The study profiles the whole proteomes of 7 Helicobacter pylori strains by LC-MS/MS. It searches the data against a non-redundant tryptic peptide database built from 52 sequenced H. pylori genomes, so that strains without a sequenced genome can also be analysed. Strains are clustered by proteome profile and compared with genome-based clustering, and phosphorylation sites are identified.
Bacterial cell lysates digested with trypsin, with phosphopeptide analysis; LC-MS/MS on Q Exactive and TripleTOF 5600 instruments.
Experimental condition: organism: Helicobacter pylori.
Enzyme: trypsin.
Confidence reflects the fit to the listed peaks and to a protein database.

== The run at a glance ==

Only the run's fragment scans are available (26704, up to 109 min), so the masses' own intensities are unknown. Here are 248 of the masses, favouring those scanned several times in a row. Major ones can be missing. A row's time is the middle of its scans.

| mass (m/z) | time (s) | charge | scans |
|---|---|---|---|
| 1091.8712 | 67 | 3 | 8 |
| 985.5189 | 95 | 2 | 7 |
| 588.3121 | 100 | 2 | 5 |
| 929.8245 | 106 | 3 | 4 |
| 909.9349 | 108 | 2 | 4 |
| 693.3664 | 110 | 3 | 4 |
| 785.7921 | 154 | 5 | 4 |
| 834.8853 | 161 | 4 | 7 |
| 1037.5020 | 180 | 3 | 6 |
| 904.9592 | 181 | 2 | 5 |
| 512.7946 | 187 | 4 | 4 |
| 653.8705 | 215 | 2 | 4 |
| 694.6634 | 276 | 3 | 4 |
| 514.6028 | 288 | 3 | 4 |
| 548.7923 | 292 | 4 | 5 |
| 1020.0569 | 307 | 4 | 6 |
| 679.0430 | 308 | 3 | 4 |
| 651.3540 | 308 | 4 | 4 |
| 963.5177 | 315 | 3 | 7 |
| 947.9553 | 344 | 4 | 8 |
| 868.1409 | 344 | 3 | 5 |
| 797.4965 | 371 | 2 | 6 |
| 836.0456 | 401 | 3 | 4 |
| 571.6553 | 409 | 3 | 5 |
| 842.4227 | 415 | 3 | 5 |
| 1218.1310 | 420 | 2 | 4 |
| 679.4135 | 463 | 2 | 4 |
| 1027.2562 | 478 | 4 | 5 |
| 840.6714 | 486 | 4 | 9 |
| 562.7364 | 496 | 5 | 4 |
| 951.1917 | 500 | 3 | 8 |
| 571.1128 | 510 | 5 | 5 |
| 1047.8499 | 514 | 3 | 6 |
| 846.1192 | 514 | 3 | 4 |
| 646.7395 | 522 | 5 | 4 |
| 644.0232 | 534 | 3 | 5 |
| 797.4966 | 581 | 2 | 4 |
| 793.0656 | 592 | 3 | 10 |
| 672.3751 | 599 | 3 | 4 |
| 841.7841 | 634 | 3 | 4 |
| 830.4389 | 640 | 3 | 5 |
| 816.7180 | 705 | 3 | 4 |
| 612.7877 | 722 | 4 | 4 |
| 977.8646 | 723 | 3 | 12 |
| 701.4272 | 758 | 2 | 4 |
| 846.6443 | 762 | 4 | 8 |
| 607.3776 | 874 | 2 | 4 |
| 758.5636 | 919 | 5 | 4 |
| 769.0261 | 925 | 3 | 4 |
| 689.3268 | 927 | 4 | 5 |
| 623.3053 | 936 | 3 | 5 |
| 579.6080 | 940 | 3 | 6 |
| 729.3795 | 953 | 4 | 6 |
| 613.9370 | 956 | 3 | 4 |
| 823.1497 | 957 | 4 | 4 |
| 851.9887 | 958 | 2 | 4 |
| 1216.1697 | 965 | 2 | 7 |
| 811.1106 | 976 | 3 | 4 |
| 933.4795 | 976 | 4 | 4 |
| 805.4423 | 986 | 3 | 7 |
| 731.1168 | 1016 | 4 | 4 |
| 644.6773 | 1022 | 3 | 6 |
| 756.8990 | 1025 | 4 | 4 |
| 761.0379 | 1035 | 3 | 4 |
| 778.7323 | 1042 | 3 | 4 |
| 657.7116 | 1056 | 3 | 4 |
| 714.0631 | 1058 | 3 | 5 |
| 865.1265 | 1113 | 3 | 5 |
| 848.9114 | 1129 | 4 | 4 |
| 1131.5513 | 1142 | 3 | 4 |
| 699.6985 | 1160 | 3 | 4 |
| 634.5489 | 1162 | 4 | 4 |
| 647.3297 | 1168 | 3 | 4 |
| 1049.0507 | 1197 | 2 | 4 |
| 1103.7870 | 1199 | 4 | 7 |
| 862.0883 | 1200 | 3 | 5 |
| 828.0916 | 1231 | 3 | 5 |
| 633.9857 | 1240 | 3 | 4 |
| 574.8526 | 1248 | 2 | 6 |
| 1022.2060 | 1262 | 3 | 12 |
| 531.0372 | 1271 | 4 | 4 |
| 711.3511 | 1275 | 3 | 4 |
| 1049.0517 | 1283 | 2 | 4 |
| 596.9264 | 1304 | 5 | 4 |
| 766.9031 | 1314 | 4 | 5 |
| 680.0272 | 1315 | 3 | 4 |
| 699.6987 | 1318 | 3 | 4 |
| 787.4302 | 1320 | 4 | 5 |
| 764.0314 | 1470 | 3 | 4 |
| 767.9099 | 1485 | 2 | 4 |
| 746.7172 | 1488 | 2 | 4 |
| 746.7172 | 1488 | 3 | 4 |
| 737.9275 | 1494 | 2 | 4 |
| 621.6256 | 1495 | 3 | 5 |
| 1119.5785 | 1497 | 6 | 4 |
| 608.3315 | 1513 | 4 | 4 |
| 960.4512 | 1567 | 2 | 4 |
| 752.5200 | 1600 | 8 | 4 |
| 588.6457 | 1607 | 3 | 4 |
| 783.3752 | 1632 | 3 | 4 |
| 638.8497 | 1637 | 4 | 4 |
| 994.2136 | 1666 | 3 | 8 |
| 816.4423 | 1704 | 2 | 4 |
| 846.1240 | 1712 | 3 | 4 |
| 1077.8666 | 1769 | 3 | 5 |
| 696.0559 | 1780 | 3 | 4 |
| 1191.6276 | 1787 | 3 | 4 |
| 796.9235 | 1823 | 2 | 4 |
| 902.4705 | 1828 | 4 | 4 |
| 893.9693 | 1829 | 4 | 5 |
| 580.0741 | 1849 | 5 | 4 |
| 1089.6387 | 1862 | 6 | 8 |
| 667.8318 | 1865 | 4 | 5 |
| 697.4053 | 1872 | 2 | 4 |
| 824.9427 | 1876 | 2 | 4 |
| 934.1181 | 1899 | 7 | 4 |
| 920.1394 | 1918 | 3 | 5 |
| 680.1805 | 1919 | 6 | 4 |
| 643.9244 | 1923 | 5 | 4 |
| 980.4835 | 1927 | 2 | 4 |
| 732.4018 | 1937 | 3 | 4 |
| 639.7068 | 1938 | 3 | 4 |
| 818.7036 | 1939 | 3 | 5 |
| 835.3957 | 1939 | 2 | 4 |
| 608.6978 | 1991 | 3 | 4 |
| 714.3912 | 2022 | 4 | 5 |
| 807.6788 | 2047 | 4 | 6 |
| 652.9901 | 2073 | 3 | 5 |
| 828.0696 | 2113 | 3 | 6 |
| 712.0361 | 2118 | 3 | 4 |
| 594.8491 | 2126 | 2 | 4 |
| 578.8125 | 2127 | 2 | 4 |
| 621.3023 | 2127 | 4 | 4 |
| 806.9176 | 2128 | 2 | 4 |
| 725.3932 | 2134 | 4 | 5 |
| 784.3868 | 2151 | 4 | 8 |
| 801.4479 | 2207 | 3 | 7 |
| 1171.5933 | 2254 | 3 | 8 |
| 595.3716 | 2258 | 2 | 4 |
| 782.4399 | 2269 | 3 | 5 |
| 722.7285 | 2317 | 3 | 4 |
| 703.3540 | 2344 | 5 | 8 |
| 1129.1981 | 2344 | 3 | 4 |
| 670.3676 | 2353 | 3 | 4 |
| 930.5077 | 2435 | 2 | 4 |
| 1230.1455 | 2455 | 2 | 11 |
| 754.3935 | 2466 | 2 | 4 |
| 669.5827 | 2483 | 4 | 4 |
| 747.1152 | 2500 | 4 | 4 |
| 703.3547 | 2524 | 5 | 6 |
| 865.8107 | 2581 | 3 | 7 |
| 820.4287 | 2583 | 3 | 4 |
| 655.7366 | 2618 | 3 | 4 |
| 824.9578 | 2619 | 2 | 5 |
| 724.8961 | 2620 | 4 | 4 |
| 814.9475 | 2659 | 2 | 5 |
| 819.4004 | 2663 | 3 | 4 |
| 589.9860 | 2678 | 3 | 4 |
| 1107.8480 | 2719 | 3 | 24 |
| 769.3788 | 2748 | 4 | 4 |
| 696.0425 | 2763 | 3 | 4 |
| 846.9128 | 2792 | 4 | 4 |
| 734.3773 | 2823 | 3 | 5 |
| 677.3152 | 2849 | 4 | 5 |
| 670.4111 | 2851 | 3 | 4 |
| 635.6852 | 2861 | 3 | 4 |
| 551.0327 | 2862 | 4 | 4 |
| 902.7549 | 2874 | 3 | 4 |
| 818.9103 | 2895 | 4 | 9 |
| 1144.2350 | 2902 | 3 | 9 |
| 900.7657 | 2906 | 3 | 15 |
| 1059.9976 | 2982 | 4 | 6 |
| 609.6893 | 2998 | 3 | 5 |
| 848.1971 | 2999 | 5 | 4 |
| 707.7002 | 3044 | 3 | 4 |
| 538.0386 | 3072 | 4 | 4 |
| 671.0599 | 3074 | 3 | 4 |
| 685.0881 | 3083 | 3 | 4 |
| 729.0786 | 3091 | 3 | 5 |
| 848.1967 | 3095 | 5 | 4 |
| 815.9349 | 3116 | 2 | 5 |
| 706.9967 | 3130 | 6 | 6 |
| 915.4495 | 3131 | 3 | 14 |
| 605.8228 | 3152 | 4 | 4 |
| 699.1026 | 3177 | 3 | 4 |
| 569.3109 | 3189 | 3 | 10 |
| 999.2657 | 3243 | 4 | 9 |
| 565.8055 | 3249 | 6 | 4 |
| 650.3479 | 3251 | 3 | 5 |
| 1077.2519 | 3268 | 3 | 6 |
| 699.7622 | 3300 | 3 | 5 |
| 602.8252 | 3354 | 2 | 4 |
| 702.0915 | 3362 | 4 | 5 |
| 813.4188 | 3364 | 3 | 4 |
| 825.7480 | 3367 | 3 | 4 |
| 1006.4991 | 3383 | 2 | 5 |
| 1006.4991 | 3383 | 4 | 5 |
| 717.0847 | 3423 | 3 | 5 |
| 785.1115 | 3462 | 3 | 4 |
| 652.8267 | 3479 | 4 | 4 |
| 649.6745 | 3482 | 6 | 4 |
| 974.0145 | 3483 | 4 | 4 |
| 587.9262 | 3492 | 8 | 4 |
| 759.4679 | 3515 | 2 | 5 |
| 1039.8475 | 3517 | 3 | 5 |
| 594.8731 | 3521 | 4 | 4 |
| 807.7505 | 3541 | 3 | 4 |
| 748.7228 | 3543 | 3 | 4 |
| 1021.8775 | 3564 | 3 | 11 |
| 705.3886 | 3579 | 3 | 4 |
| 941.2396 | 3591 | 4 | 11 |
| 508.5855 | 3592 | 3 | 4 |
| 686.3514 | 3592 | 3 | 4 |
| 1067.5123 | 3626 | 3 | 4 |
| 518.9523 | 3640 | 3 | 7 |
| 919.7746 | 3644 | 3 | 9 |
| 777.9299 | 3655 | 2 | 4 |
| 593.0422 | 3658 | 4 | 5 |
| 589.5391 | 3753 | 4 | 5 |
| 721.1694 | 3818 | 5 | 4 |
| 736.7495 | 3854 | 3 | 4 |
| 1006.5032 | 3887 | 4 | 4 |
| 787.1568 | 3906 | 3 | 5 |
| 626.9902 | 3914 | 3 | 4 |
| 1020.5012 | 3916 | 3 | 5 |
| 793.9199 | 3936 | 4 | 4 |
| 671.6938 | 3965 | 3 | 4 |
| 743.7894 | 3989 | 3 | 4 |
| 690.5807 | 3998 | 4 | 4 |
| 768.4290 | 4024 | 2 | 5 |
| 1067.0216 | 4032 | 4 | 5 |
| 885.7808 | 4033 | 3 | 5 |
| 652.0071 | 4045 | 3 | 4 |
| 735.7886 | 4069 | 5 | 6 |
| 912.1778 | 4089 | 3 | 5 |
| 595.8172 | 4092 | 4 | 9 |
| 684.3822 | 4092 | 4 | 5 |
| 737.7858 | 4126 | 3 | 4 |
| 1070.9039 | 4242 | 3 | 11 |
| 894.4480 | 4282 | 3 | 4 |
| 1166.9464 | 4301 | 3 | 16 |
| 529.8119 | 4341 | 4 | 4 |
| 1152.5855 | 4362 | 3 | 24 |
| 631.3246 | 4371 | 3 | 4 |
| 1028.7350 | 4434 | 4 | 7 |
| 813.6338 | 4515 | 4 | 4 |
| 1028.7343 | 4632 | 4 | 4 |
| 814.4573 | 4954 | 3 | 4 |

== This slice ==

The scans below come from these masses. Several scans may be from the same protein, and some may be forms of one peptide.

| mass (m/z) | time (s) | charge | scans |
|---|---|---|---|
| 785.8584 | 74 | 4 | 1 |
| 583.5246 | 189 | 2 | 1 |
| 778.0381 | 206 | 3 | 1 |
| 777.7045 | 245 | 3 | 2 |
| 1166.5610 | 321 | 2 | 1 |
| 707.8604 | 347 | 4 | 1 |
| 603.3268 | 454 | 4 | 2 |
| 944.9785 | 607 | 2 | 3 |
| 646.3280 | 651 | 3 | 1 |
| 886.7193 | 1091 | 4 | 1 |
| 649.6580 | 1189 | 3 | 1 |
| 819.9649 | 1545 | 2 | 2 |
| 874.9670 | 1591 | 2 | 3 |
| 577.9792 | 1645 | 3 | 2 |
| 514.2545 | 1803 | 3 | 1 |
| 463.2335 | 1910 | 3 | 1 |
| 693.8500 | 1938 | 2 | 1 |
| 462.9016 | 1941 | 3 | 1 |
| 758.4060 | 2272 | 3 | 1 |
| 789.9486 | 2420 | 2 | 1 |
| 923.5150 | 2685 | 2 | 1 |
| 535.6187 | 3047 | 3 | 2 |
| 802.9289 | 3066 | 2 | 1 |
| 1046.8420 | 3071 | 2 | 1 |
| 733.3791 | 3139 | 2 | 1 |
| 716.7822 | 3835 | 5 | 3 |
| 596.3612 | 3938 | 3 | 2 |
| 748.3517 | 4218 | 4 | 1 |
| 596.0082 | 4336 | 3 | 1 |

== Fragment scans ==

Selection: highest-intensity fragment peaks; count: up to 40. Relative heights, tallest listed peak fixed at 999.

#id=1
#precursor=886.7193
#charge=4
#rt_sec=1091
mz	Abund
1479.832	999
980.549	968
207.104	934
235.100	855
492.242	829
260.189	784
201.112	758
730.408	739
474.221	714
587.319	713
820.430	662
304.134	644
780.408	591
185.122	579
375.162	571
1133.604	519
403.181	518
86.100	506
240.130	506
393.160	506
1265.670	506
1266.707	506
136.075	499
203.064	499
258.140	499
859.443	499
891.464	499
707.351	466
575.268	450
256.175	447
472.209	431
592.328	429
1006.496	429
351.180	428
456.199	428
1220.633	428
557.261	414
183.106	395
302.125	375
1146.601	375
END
Sequences that fit:
1. AYASVITTSDVAVQSGSLSNLTLN(+0.98)GIHLGNIADIK (about even)
Assigned peaks:
| m/z | ion |
|---|---|
| 136.075 | imm(Y) |
| 375.162 | b4-18 |
| 403.181 | TSDV internal |
| 492.242 | b5 |
| 587.319 | b6-18 |
| 730.408 | y7 |
| 980.549 | y9 |
| 1133.604 | y22(2+) |
| 1265.670 | y12 |
| 1479.832 | y14 |

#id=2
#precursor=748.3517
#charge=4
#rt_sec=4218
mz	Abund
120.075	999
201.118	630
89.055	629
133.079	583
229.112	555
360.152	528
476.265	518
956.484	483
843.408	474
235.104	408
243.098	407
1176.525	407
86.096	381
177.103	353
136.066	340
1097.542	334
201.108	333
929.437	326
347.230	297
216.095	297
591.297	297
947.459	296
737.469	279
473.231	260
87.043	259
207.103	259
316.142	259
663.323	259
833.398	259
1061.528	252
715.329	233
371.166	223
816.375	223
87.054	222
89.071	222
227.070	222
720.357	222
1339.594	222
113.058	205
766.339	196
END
Sequences that fit:
1. DLMLQNQIFSFVSQYDNNNQDESLK (highly likely)
Assigned peaks:
| m/z | ion |
|---|---|
| 86.096 | imm(L/I) |
| 347.230 | y3 |
| 360.152 | b3 |
| 371.166 | QNQ internal |
| 476.265 | y4 |
| 591.297 | y5 |
| 816.375 | y7-17 |
| 833.398 | y7 |
| 843.408 | b7 |
| 929.437 | y8-18 |
| 947.459 | y8 |
| 956.484 | b8 |
| 1176.525 | y10 |
| 1339.594 | y11 |

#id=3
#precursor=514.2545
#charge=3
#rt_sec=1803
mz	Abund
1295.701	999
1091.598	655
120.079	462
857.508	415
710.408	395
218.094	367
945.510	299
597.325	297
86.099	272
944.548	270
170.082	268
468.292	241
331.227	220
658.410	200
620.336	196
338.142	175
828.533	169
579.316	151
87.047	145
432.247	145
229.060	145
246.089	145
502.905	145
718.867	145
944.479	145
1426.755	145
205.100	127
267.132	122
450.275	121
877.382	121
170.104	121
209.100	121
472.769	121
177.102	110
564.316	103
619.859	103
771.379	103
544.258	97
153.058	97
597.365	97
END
Sequences that fit:
1. NMGFFSFLEHALK (almost certain)
Assigned peaks:
| m/z | ion |
|---|---|
| 120.079 | imm(F) |
| 218.094 | a2 |
| 229.060 | b2-17 |
| 246.089 | b2 |
| 338.142 | EHA internal |
| 468.292 | y4 |
| 472.769 | y8(2+) |
| 579.316 | y5-18 |
| 597.325 | y5 |
| 710.408 | y6 |
| 1091.598 | y9 |
| 1295.701 | y11 |

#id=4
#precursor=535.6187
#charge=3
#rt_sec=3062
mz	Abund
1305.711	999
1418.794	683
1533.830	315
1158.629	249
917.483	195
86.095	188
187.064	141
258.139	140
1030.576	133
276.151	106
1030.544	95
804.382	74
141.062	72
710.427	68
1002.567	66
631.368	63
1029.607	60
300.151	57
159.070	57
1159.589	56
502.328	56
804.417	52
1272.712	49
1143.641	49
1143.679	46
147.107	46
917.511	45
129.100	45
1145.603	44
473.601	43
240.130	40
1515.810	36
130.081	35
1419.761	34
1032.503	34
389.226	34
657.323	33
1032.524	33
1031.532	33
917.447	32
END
Sequences that fit:
1. ADIFERLEELIEK (almost certain)
Assigned peaks:
| m/z | ion |
|---|---|
| 86.095 | imm(L/I) |
| 276.151 | y2 |
| 300.151 | b3 |
| 473.601 | y11(3+) |
| 502.328 | y4 |
| 631.368 | y5 |
| 1029.607 | y8 |
| 1158.629 | y9 |
| 1305.711 | y10 |
| 1418.794 | y11 |
| 1515.810 | y12-18 |
| 1533.830 | y12 |

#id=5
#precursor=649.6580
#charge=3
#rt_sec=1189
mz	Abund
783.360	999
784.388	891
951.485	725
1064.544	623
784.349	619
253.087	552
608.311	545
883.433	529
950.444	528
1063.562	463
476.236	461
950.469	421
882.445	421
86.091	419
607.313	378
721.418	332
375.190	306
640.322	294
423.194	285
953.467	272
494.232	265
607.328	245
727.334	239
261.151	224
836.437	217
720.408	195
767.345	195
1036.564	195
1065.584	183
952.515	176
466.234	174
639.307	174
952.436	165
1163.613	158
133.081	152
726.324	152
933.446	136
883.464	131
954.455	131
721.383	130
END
Sequences that fit: not identified

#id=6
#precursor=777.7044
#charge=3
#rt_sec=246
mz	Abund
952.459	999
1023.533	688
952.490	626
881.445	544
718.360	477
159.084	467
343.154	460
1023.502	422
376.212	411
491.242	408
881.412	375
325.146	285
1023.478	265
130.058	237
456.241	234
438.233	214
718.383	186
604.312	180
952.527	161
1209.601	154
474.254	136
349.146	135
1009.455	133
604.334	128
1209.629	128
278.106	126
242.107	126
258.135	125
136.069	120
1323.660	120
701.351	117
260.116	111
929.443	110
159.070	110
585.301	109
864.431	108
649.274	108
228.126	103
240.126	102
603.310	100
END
Sequences that fit:
1. SATTLFGSGWNWAAYNLDTQK (highly likely)
Assigned peaks:
| m/z | ion |
|---|---|
| 343.154 | b4-18 |
| 376.212 | y3 |
| 456.241 | b5-18 |
| 474.254 | b5 |
| 491.242 | y4 |
| 603.310 | b6-18 |
| 604.334 | y5 |
| 701.351 | y6-17 |
| 718.383 | y6 |
| 881.445 | y7 |
| 929.443 | y16(2+) |
| 952.459 | y8 |
| 1023.502 | y9 |
| 1209.601 | y10 |

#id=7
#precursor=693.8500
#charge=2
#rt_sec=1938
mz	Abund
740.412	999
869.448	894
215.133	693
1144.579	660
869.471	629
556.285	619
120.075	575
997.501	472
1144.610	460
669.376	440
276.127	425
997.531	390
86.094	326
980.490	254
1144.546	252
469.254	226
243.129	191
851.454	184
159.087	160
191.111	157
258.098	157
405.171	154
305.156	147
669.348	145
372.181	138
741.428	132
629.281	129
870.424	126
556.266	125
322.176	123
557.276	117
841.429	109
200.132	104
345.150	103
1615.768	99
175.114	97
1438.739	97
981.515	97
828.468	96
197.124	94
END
Sequences that fit:
1. EIFQEALSFFR (almost certain)
Assigned peaks:
| m/z | ion |
|---|---|
| 86.094 | imm(L/I) |
| 305.156 | y2-17 |
| 469.254 | y3 |
| 556.285 | y4 |
| 629.281 | b5-18 |
| 669.376 | y5 |
| 740.412 | y6 |
| 851.454 | y7-18 |
| 869.448 | y7 |
| 980.490 | y8-17 |
| 997.501 | y8 |
| 1144.579 | y9 |

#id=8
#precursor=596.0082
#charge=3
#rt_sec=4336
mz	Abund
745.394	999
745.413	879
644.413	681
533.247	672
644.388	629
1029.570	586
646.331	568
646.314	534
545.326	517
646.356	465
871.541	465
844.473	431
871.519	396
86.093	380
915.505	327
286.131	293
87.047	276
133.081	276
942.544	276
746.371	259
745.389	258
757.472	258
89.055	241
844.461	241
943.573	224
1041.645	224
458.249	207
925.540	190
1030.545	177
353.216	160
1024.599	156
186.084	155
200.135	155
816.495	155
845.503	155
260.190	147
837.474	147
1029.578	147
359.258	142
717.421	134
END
Sequences that fit:
1. (+57.02)-GRFDIVVANIVADVIK (about even)
2. GRFD(+57.02)IVVANIVADVIK (less likely)
These differ only in where the modification sits.
Assigned peaks, assuming the first:
| m/z | ion |
|---|---|
| 186.084 | AN internal |
| 359.258 | y3 |
| 458.249 | b8(2+) |
| 533.247 | b4 |
| 545.326 | y5 |
| 644.388 | y6 |
| 646.331 | b5 |
| 745.394 | b6 |
| 757.472 | y7 |
| 844.473 | b7 |
| 871.519 | y8 |
| 915.505 | b8 |
| 925.540 | y9-17 |
| 942.544 | y9 |
| 1024.599 | y10-17 |
| 1041.645 | y10 |

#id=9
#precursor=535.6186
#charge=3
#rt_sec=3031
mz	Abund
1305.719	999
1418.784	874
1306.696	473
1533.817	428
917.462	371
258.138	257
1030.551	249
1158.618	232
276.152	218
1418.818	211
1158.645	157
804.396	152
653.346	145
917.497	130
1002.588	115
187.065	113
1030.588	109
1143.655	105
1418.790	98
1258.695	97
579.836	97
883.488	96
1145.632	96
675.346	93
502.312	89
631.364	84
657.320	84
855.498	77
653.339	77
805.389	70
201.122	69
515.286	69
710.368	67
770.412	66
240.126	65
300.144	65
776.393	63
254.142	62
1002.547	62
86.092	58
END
The same precursor as scan 4. Recurring here: scan 4's y2, y5, y9, y10, y11 and y12.
Sequences that fit:
1. ADIFERLEELIEK (highly likely)
Assigned peaks:
| m/z | ion |
|---|---|
| 276.152 | y2 |
| 631.364 | y5 |
| 653.346 | y10(2+) |
| 855.498 | y7-18 |
| 1158.645 | y9 |
| 1305.719 | y10 |
| 1418.790 | y11 |
| 1533.817 | y12 |

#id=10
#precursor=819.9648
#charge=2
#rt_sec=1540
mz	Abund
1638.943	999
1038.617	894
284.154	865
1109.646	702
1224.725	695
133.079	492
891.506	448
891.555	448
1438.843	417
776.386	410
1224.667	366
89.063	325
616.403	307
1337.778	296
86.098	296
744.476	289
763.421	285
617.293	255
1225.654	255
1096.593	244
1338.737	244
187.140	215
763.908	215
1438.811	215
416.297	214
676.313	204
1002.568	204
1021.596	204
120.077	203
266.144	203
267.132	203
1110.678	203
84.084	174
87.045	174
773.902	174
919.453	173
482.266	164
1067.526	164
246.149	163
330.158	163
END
Sequences that fit:
1. ISTIDAFFQSILRK (almost certain)
Assigned peaks:
| m/z | ion |
|---|---|
| 86.098 | imm(L/I) |
| 416.297 | y3 |
| 616.403 | y5 |
| 744.476 | y6 |
| 763.421 | y13(2+) |
| 891.555 | y7 |
| 1021.596 | y8-17 |
| 1038.617 | y8 |
| 1109.646 | y9 |
| 1224.667 | y10 |
| 1337.778 | y11 |
| 1438.811 | y12 |

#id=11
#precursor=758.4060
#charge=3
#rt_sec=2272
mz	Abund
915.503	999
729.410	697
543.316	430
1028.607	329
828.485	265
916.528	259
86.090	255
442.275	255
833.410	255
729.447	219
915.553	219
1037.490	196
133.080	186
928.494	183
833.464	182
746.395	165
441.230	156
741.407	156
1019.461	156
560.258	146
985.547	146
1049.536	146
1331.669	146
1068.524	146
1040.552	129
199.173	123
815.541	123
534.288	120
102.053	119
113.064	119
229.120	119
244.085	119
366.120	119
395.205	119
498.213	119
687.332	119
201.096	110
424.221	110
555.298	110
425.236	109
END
Sequences that fit:
1. LPSKEELMGM(+15.99)LLSVWTAPVR (more likely than not)
2. LPSKEELM(+15.99)GMLLSVWTAPVR (less likely)
These differ only in where the modification sits.
Assigned peaks, assuming the first:
| m/z | ion |
|---|---|
| 442.275 | y4 |
| 543.316 | y5 |
| 729.410 | y6 |
| 828.485 | y7 |
| 915.503 | y8 |
| 928.494 | b8 |
| 1028.607 | y9 |

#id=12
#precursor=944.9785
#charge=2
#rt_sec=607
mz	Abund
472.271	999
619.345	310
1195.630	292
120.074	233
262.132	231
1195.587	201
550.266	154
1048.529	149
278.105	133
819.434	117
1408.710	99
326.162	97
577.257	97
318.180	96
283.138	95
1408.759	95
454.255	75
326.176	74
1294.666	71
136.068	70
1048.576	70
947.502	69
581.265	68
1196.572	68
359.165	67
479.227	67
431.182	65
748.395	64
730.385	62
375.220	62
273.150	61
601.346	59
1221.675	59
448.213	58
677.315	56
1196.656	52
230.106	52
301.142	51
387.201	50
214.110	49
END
Sequences that fit:
1. LGFYNVFTQAEFPLDK (almost certain)
Assigned peaks:
| m/z | ion |
|---|---|
| 318.180 | b3 |
| 375.220 | y3 |
| 472.271 | y4 |
| 601.346 | y5-18 |
| 619.345 | y5 |
| 730.385 | y6-18 |
| 748.395 | y6 |
| 819.434 | y7 |
| 947.502 | y8 |
| 1048.529 | y9 |
| 1195.587 | y10 |
| 1294.666 | y11 |
| 1408.710 | y12 |

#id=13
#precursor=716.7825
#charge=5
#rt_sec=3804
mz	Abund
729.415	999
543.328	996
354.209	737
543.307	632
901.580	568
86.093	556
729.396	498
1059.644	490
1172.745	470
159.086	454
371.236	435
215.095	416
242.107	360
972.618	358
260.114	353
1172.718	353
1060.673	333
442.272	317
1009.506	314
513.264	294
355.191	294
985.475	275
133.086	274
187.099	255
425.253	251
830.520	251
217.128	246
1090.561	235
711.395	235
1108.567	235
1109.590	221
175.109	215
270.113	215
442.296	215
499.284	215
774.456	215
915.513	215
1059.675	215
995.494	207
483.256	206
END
Sequences that fit:
1. ESVSVAHVEAVSKLPSKEELMGMLLSVWTAPVR (about even)
Assigned peaks:
| m/z | ion |
|---|---|
| 354.209 | y3-17 |
| 371.236 | y3 |
| 425.253 | y4-17 |
| 442.272 | y4 |
| 543.328 | y5 |
| 711.395 | y6-18 |
| 729.396 | y6 |
| 915.513 | y8 |
| 995.494 | b19-17(2+) |
| 1009.506 | b10 |
| 1090.561 | b11-18 |
| 1108.567 | b11 |

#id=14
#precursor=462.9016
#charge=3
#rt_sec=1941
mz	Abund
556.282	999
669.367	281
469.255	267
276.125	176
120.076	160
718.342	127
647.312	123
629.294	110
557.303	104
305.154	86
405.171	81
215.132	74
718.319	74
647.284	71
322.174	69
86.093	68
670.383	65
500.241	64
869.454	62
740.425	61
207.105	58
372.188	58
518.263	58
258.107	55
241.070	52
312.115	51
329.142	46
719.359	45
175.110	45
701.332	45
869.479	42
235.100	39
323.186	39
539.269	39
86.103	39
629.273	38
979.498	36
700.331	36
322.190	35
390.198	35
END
Same neutral mass as scan 7, at another charge and at about the same time. The peaks in common include that scan's y3, y4, y5 and y7.
Sequences that fit:
1. EIFQEALSFFR (almost certain)
Assigned peaks:
| m/z | ion |
|---|---|
| 258.107 | QE internal |
| 322.190 | y2 |
| 372.188 | b3-18 |
| 390.198 | b3 |
| 469.255 | y3 |
| 500.241 | b4-18 |
| 518.263 | b4 |
| 539.269 | y4-17 |
| 556.282 | y4 |
| 629.294 | b5-18 |
| 647.312 | b5 |
| 669.367 | y5 |
| 700.331 | b6-18 |
| 718.342 | b6 |
| 869.454 | y7 |
| 979.498 | y8-18 |

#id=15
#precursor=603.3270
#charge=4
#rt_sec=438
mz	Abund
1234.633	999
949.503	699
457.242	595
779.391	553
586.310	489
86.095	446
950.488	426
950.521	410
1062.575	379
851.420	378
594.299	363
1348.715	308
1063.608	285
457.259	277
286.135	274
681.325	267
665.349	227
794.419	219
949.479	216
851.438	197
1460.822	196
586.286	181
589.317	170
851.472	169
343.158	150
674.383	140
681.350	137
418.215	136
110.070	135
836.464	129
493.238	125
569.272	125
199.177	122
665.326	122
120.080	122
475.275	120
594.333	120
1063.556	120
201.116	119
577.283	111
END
Sequences that fit:
1. NKSGFFIGVILGDIGINAHPNAR (almost certain)
Assigned peaks:
| m/z | ion |
|---|---|
| 86.095 | imm(L/I) |
| 110.070 | imm(H) |
| 120.080 | imm(F) |
| 457.259 | y4 |
| 577.283 | y5-17 |
| 589.317 | y11(2+) |
| 594.299 | y5 |
| 665.349 | y6 |
| 681.325 | b6 |
| 779.391 | y7 |
| 794.419 | b7 |
| 851.438 | b8 |
| 949.503 | y9 |
| 950.521 | b9 |
| 1062.575 | y10 |
| 1063.608 | b10 |
| 1234.633 | y12 |
| 1348.715 | b13 |
| 1460.822 | y14 |

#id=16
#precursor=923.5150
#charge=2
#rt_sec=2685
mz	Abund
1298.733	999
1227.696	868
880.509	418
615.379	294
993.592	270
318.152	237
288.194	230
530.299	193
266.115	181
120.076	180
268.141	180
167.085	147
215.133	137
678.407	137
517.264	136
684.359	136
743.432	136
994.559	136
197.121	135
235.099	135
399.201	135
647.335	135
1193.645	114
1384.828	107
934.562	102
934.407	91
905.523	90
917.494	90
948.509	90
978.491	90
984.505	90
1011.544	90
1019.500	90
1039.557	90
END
Sequences that fit:
1. VFSTIASFLHQVVELR (highly likely)
Assigned peaks:
| m/z | ion |
|---|---|
| 530.299 | b5-18 |
| 880.509 | y7 |
| 993.592 | y8 |
| 1227.696 | y10 |
| 1298.733 | y11 |

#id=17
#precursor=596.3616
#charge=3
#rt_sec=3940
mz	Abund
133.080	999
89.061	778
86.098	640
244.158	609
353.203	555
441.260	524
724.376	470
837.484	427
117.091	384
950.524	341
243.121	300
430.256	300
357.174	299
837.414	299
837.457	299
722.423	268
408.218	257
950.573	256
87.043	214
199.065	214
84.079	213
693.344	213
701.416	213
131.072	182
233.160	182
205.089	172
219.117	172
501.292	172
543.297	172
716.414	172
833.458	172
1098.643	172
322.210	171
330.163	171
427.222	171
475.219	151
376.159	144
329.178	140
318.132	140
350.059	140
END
Sequences that fit: unknown

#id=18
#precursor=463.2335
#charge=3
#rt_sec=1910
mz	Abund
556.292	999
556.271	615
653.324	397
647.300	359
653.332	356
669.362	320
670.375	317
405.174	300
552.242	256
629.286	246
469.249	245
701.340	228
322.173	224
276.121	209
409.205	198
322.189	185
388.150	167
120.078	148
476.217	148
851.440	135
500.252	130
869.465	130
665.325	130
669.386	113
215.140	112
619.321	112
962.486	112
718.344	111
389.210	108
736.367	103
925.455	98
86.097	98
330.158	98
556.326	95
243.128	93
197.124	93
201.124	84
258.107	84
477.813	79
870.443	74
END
Sequences that fit:
1. EIFEEALSFFR (almost certain)
Assigned peaks:
| m/z | ion |
|---|---|
| 86.097 | imm(L/I) |
| 120.078 | imm(F) |
| 215.140 | a2 |
| 322.189 | y2 |
| 469.249 | y3 |
| 556.292 | y4 |
| 669.362 | y5 |
| 851.440 | y7-18 |
| 869.465 | y7 |

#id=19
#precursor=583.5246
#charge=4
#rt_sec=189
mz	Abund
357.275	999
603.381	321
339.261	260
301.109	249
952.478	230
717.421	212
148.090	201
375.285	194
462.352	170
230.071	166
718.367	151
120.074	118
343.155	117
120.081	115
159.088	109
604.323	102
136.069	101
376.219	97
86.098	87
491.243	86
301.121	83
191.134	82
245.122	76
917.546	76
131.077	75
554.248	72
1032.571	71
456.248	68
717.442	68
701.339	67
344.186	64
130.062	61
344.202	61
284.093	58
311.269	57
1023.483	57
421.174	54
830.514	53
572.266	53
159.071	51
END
Same neutral mass as scan 6, at another charge. Shared peaks include scan 6's y3, y4, y5, y6 and y8.
Sequences that fit:
1. SATTLFGSGWNWAAYNLDTQK (highly likely)
Assigned peaks:
| m/z | ion |
|---|---|
| 86.098 | imm(L/I) |
| 120.081 | imm(F) |
| 159.088 | imm(W) |
| 343.155 | b4-18 |
| 376.219 | y3 |
| 456.248 | b5-18 |
| 491.243 | y4 |
| 604.323 | y5 |
| 701.339 | y6-17 |
| 718.367 | y6 |
| 952.478 | y8 |

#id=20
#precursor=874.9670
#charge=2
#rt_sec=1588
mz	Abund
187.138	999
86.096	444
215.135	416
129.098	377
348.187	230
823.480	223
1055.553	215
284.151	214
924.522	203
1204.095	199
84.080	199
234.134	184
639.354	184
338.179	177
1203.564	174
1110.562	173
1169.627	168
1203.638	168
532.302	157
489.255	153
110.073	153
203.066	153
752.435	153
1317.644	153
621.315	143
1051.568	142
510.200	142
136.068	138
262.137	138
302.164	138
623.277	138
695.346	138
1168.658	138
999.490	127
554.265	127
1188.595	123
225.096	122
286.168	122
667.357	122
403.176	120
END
Sequences that fit: no reliable match

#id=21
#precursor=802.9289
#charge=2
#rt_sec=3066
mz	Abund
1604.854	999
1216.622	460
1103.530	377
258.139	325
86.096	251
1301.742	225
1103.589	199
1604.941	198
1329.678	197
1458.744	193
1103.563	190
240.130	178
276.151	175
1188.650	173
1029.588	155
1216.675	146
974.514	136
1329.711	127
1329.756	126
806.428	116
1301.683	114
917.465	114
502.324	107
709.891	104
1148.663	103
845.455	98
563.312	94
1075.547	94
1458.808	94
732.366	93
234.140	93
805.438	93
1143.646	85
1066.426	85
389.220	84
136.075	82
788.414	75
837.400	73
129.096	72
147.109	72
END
The same neutral mass as scan 4, in a different charge state and at about the same time. The peaks in common include scan 4's y2, y4 and y8.
Sequences that fit:
1. ADIFERLEELIEK (almost certain)
Assigned peaks:
| m/z | ion |
|---|---|
| 86.096 | imm(L/I) |
| 276.151 | y2 |
| 502.324 | y4 |
| 709.891 | y11(2+) |
| 732.366 | b6 |
| 845.455 | b7 |
| 1029.588 | y8 |
| 1103.530 | b9 |
| 1216.622 | b10 |
| 1329.711 | b11 |
| 1458.744 | b12 |
| 1604.854 | p |

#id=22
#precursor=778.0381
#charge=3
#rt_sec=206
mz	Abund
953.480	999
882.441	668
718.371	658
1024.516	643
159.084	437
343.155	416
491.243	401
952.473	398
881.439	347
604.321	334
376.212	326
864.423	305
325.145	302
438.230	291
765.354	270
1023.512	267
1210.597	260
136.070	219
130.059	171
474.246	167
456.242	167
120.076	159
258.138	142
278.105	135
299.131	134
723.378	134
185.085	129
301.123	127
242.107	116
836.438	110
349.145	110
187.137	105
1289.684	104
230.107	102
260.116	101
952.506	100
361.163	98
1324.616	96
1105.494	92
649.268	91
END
Sequences that fit:
1. SATTLFGSGWNWAAYNLDTQK as its M+1 isotope (highly likely)
Assigned peaks:
| m/z | ion |
|---|---|
| 343.155 | b4-18 |
| 376.212 | y3 |
| 456.242 | b5-18 |
| 491.243 | y4 |
| 604.321 | y5 |
| 718.371 | y6 |
| 864.423 | y7-17 |
| 881.439 | y7 |
| 882.441 | y7 13C |
| 952.473 | y8 |
| 953.480 | y8 13C |
| 1023.512 | y9 |
| 1024.516 | y9 13C |
| 1105.494 | b11-17 |

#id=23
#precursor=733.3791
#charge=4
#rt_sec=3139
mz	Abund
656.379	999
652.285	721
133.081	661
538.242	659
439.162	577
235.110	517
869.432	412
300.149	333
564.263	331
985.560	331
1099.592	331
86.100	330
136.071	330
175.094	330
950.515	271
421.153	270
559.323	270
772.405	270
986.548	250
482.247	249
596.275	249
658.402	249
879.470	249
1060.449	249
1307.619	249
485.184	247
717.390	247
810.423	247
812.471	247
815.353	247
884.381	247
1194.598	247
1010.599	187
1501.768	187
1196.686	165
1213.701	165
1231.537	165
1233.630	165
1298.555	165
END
Sequences that fit:
1. HDWVNYSSAIGLEVFLNTLDPHFKK (highly likely)
Assigned peaks:
| m/z | ion |
|---|---|
| 538.242 | b4 |
| 652.285 | b5 |
| 656.379 | y5 |
| 815.353 | b6 |
| 879.470 | y15(2+) |
| 884.381 | b7-18 |
| 985.560 | y8 |
| 1060.449 | b9 |
| 1099.592 | y9 |

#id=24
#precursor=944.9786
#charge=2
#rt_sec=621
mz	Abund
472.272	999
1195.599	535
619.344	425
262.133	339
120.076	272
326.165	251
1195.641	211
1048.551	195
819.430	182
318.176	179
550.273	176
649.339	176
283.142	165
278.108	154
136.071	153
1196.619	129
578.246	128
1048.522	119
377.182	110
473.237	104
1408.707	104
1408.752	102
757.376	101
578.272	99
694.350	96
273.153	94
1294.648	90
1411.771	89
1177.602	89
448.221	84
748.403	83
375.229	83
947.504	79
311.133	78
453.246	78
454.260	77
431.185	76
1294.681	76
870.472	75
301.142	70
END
Same precursor as scan 12 and at about the same time. Shared peaks include that scan's y3, y4, y5, y7, y9, y10, y11 and y12.
Sequences that fit:
1. LGFYNVFTQAEFPLDK (almost certain)
Assigned peaks:
| m/z | ion |
|---|---|
| 318.176 | b3 |
| 375.229 | y3 |
| 377.182 | YNV internal |
| 448.221 | FTQA internal |
| 454.260 | y4-18 |
| 472.272 | y4 |
| 473.237 | FPLD internal |
| 578.272 | b5-17 |
| 619.344 | y5 |
| 694.350 | b6 |
| 819.430 | y7 |
| 1048.522 | y9 |
| 1177.602 | y10-18 |
| 1195.599 | y10 |
| 1294.681 | y11 |
| 1408.707 | y12 |

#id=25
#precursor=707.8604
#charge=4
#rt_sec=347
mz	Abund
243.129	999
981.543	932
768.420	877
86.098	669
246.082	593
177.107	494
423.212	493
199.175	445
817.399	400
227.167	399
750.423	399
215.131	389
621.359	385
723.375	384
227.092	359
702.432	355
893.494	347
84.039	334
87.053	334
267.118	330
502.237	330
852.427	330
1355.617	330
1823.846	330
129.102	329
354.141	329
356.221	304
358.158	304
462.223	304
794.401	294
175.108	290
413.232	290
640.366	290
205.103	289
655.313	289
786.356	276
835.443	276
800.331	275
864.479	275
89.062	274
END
Sequences that fit: unassigned

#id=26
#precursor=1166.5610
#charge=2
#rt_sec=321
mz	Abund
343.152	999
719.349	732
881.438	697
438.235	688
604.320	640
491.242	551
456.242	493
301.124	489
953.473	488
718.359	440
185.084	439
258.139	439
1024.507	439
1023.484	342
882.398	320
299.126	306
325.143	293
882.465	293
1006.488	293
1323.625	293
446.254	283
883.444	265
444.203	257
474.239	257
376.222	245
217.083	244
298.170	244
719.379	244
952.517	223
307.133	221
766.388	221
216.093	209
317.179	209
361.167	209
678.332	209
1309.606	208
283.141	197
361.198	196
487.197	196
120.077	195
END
Sequences that fit:
1. SATTLFGSGWNWAAYNLDTQK as its M+1 isotope (highly likely)
Assigned peaks:
| m/z | ion |
|---|---|
| 120.077 | imm(F) |
| 258.139 | y2-17 |
| 343.152 | b4-18 |
| 361.167 | b4 |
| 376.222 | y3 |
| 444.203 | NLDT internal |
| 456.242 | b5-18 |
| 491.242 | y4 |
| 604.320 | y5 |
| 678.332 | b7 |
| 718.359 | y6 |
| 881.438 | y7 |
| 1006.488 | y9-17 |
| 1023.484 | y9 |
| 1323.625 | y11 |

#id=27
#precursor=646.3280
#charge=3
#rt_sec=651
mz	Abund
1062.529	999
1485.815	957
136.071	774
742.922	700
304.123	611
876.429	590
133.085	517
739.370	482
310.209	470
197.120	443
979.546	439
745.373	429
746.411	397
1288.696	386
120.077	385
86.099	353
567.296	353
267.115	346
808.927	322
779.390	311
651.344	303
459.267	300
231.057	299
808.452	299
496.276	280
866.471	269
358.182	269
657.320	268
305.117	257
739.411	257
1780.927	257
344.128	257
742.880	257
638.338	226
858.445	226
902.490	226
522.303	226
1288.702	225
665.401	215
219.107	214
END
Sequences that fit:
1. ASYMPVLLWHTAWSFK (highly likely)
Assigned peaks:
| m/z | ion |
|---|---|
| 86.099 | imm(L/I) |
| 304.123 | b3-18 |
| 567.296 | y4 |
| 638.338 | y5 |
| 739.370 | y6 |
| 742.922 | y12(2+) |
| 858.445 | y7-18 |
| 876.429 | y7 |
| 1062.529 | y8 |
| 1288.696 | y10 |

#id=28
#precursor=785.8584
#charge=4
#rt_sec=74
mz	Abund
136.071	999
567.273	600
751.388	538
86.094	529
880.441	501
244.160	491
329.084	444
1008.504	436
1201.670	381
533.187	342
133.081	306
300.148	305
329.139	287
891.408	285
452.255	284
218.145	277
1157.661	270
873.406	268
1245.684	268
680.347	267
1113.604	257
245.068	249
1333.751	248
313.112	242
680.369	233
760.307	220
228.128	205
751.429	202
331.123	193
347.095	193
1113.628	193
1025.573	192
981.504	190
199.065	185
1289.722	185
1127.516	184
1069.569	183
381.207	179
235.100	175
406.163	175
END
Sequences that fit:
1. EGC(+57.02)FGLGGLYDEGLGTTQNYQEAIDAYAK (highly likely)
Assigned peaks:
| m/z | ion |
|---|---|
| 86.094 | imm(L/I) |
| 347.095 | b3 |
| 381.207 | y3 |
| 452.255 | y4 |
| 533.187 | b5-18 |
| 567.273 | y5 |
| 680.369 | y6 |
| 751.388 | y7 |
| 760.307 | b8-18 |
| 873.406 | b9-18 |
| 880.441 | y8 |
| 891.408 | b9 |
| 1008.504 | y9 |

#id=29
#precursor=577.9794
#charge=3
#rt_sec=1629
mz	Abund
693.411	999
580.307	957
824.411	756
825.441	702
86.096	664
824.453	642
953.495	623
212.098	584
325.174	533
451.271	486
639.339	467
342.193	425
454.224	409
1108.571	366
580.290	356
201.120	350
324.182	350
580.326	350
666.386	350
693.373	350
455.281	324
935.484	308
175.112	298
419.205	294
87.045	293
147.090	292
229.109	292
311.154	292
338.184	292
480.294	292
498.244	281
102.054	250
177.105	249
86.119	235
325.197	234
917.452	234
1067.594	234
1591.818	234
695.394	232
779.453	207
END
Sequences that fit:
1. EVLIPNLEMLELYR (highly likely)
Assigned peaks:
| m/z | ion |
|---|---|
| 86.096 | imm(L/I) |
| 102.054 | a1 |
| 201.120 | a2 |
| 338.184 | y2 |
| 451.271 | y3 |
| 455.281 | b4 |
| 580.307 | y4 |
| 639.339 | y10(2+) |
| 666.386 | b6 |
| 779.453 | b7 |
| 935.484 | y7-18 |

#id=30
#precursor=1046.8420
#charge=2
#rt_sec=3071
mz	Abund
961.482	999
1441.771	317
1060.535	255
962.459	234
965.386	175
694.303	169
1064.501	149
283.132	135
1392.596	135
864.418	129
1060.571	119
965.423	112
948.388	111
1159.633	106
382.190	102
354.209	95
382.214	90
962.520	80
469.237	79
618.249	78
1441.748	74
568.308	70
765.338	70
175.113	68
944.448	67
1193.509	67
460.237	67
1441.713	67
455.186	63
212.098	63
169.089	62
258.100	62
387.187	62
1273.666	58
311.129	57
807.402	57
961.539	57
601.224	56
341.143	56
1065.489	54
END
Sequences that fit: none found

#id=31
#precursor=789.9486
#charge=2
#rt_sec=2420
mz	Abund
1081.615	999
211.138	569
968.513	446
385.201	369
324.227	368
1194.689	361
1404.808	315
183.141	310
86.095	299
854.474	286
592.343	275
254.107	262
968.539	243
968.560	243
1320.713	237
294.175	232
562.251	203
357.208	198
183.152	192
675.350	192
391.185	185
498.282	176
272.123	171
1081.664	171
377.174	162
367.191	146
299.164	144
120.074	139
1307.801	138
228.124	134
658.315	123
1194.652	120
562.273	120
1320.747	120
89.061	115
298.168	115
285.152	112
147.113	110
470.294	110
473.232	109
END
Sequences that fit:
1. SSPLIINYVNAIFK (almost certain)
Assigned peaks:
| m/z | ion |
|---|---|
| 86.095 | imm(L/I) |
| 147.113 | y1 |
| 272.123 | b3 |
| 285.152 | VNA internal |
| 324.227 | PLI internal |
| 367.191 | b4-18 |
| 385.201 | b4 |
| 470.294 | a5 |
| 498.282 | b5 |
| 592.343 | y5 |
| 854.474 | y7 |
| 968.513 | y8 |
| 1081.615 | y9 |
| 1194.689 | y10 |
| 1404.808 | y12 |

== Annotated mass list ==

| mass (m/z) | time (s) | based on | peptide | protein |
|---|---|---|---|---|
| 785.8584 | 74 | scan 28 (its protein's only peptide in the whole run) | EGC(+57.02)FGLGGLYDEGLGTTQNYQEAIDAYAK | hcpE (rests on one peptide) |
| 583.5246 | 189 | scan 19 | SATTLFGSGWNWAAYNLDTQK | sodB |
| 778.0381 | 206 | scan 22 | SATTLFGSGWNWAAYNLDTQK as its M+1 isotope | sodB |
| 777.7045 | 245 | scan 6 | SATTLFGSGWNWAAYNLDTQK | sodB |
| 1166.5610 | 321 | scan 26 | SATTLFGSGWNWAAYNLDTQK as its M+1 isotope | sodB |
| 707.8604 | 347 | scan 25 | unlabelled | - |
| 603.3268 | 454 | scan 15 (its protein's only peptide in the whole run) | NKSGFFIGVILGDIGINAHPNAR | Outer membrane beta-barrel protein (A0AAE7TSA0) (rests on one peptide) |
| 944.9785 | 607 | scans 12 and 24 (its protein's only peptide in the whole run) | LGFYNVFTQAEFPLDK | Uncharacterized protein (A0A1V3BLI8) (rests on one peptide) |
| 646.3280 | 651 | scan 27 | ASYMPVLLWHTAWSFK | Tetratricopeptide repeat protein (A0A1V3A381) |
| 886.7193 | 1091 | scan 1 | AYASVITTSDVAVQSGSLSNLTLN(+0.98)GIHLGNIADIK (uncertain) | flaA, if the peptide is right |
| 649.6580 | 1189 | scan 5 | unlabelled | - |
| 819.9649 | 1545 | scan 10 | ISTIDAFFQSILRK | DNA 3'-5' helicase (A0A6F8EMZ7) |
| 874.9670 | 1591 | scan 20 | unlabelled | - |
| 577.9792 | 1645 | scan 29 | EVLIPNLEMLELYR | HAD-IA family hydrolase (A0A7K1P1K4) |
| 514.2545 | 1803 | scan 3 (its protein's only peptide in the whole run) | NMGFFSFLEHALK | a variant or close relative of rnr (rests on one peptide) |
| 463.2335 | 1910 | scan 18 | EIFEEALSFFR | Tetratricopeptide repeat protein (A0A1V3A381) (or a close relative) |
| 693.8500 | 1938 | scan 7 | EIFQEALSFFR | Tetratricopeptide repeat protein (A0A1V3A381) |
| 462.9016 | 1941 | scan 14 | EIFQEALSFFR | Tetratricopeptide repeat protein (A0A1V3A381) |
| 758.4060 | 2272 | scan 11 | LPSKEELMGM(+15.99)LLSVWTAPVR (site uncertain) | a variant or close relative of rplJ |
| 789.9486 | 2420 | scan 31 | SSPLIINYVNAIFK | DNA 3'-5' helicase (A0A6F8EMZ7) |
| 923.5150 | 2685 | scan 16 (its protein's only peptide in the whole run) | VFSTIASFLHQVVELR | NADH-quinone oxidoreductase subunit L (A0AB36S0Y9) (rests on one peptide) |
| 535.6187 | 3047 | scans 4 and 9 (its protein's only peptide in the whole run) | ADIFERLEELIEK | nuoE (rests on one peptide) |
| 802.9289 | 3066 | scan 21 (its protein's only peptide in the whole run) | ADIFERLEELIEK | nuoE (rests on one peptide) |
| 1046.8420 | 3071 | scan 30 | unlabelled | - |
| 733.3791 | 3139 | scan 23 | HDWVNYSSAIGLEVFLNTLDPHFKK | IS701 family transposase (A0ABD4B641) |
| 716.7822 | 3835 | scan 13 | ESVSVAHVEAVSKLPSKEELMGMLLSVWTAPVR (uncertain) | a variant or close relative of rplJ, if the peptide is right |
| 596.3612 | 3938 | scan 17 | unlabelled | - |
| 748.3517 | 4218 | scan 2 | DLMLQNQIFSFVSQYDNNNQDESLK | IS701 family transposase (A0ABD4B641) |
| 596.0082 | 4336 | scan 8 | (+57.02)-GRFDIVVANIVADVIK (uncertain) | prmA, if the peptide is right |

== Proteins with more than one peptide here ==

- Scans 2 and 23: 2 peptides of IS701 family transposase (AM496_03775, A0ABD4B641). These scans cover residues 55-79 and 368-392 of its 429 residues.
- Scans 7, 14, 18 and 27: 3 peptides of Tetratricopeptide repeat protein (EGV97_06655, A0A1V3A381). These scans cover residues 208-218 and 273-288 of its 331 residues. 1 of the peptides could also come from a close relative.
- Scans 10 and 31: 2 peptides of DNA 3'-5' helicase (A0A6F8EMZ7). These scans cover residues 113-126 and 425-438 of its 949 residues.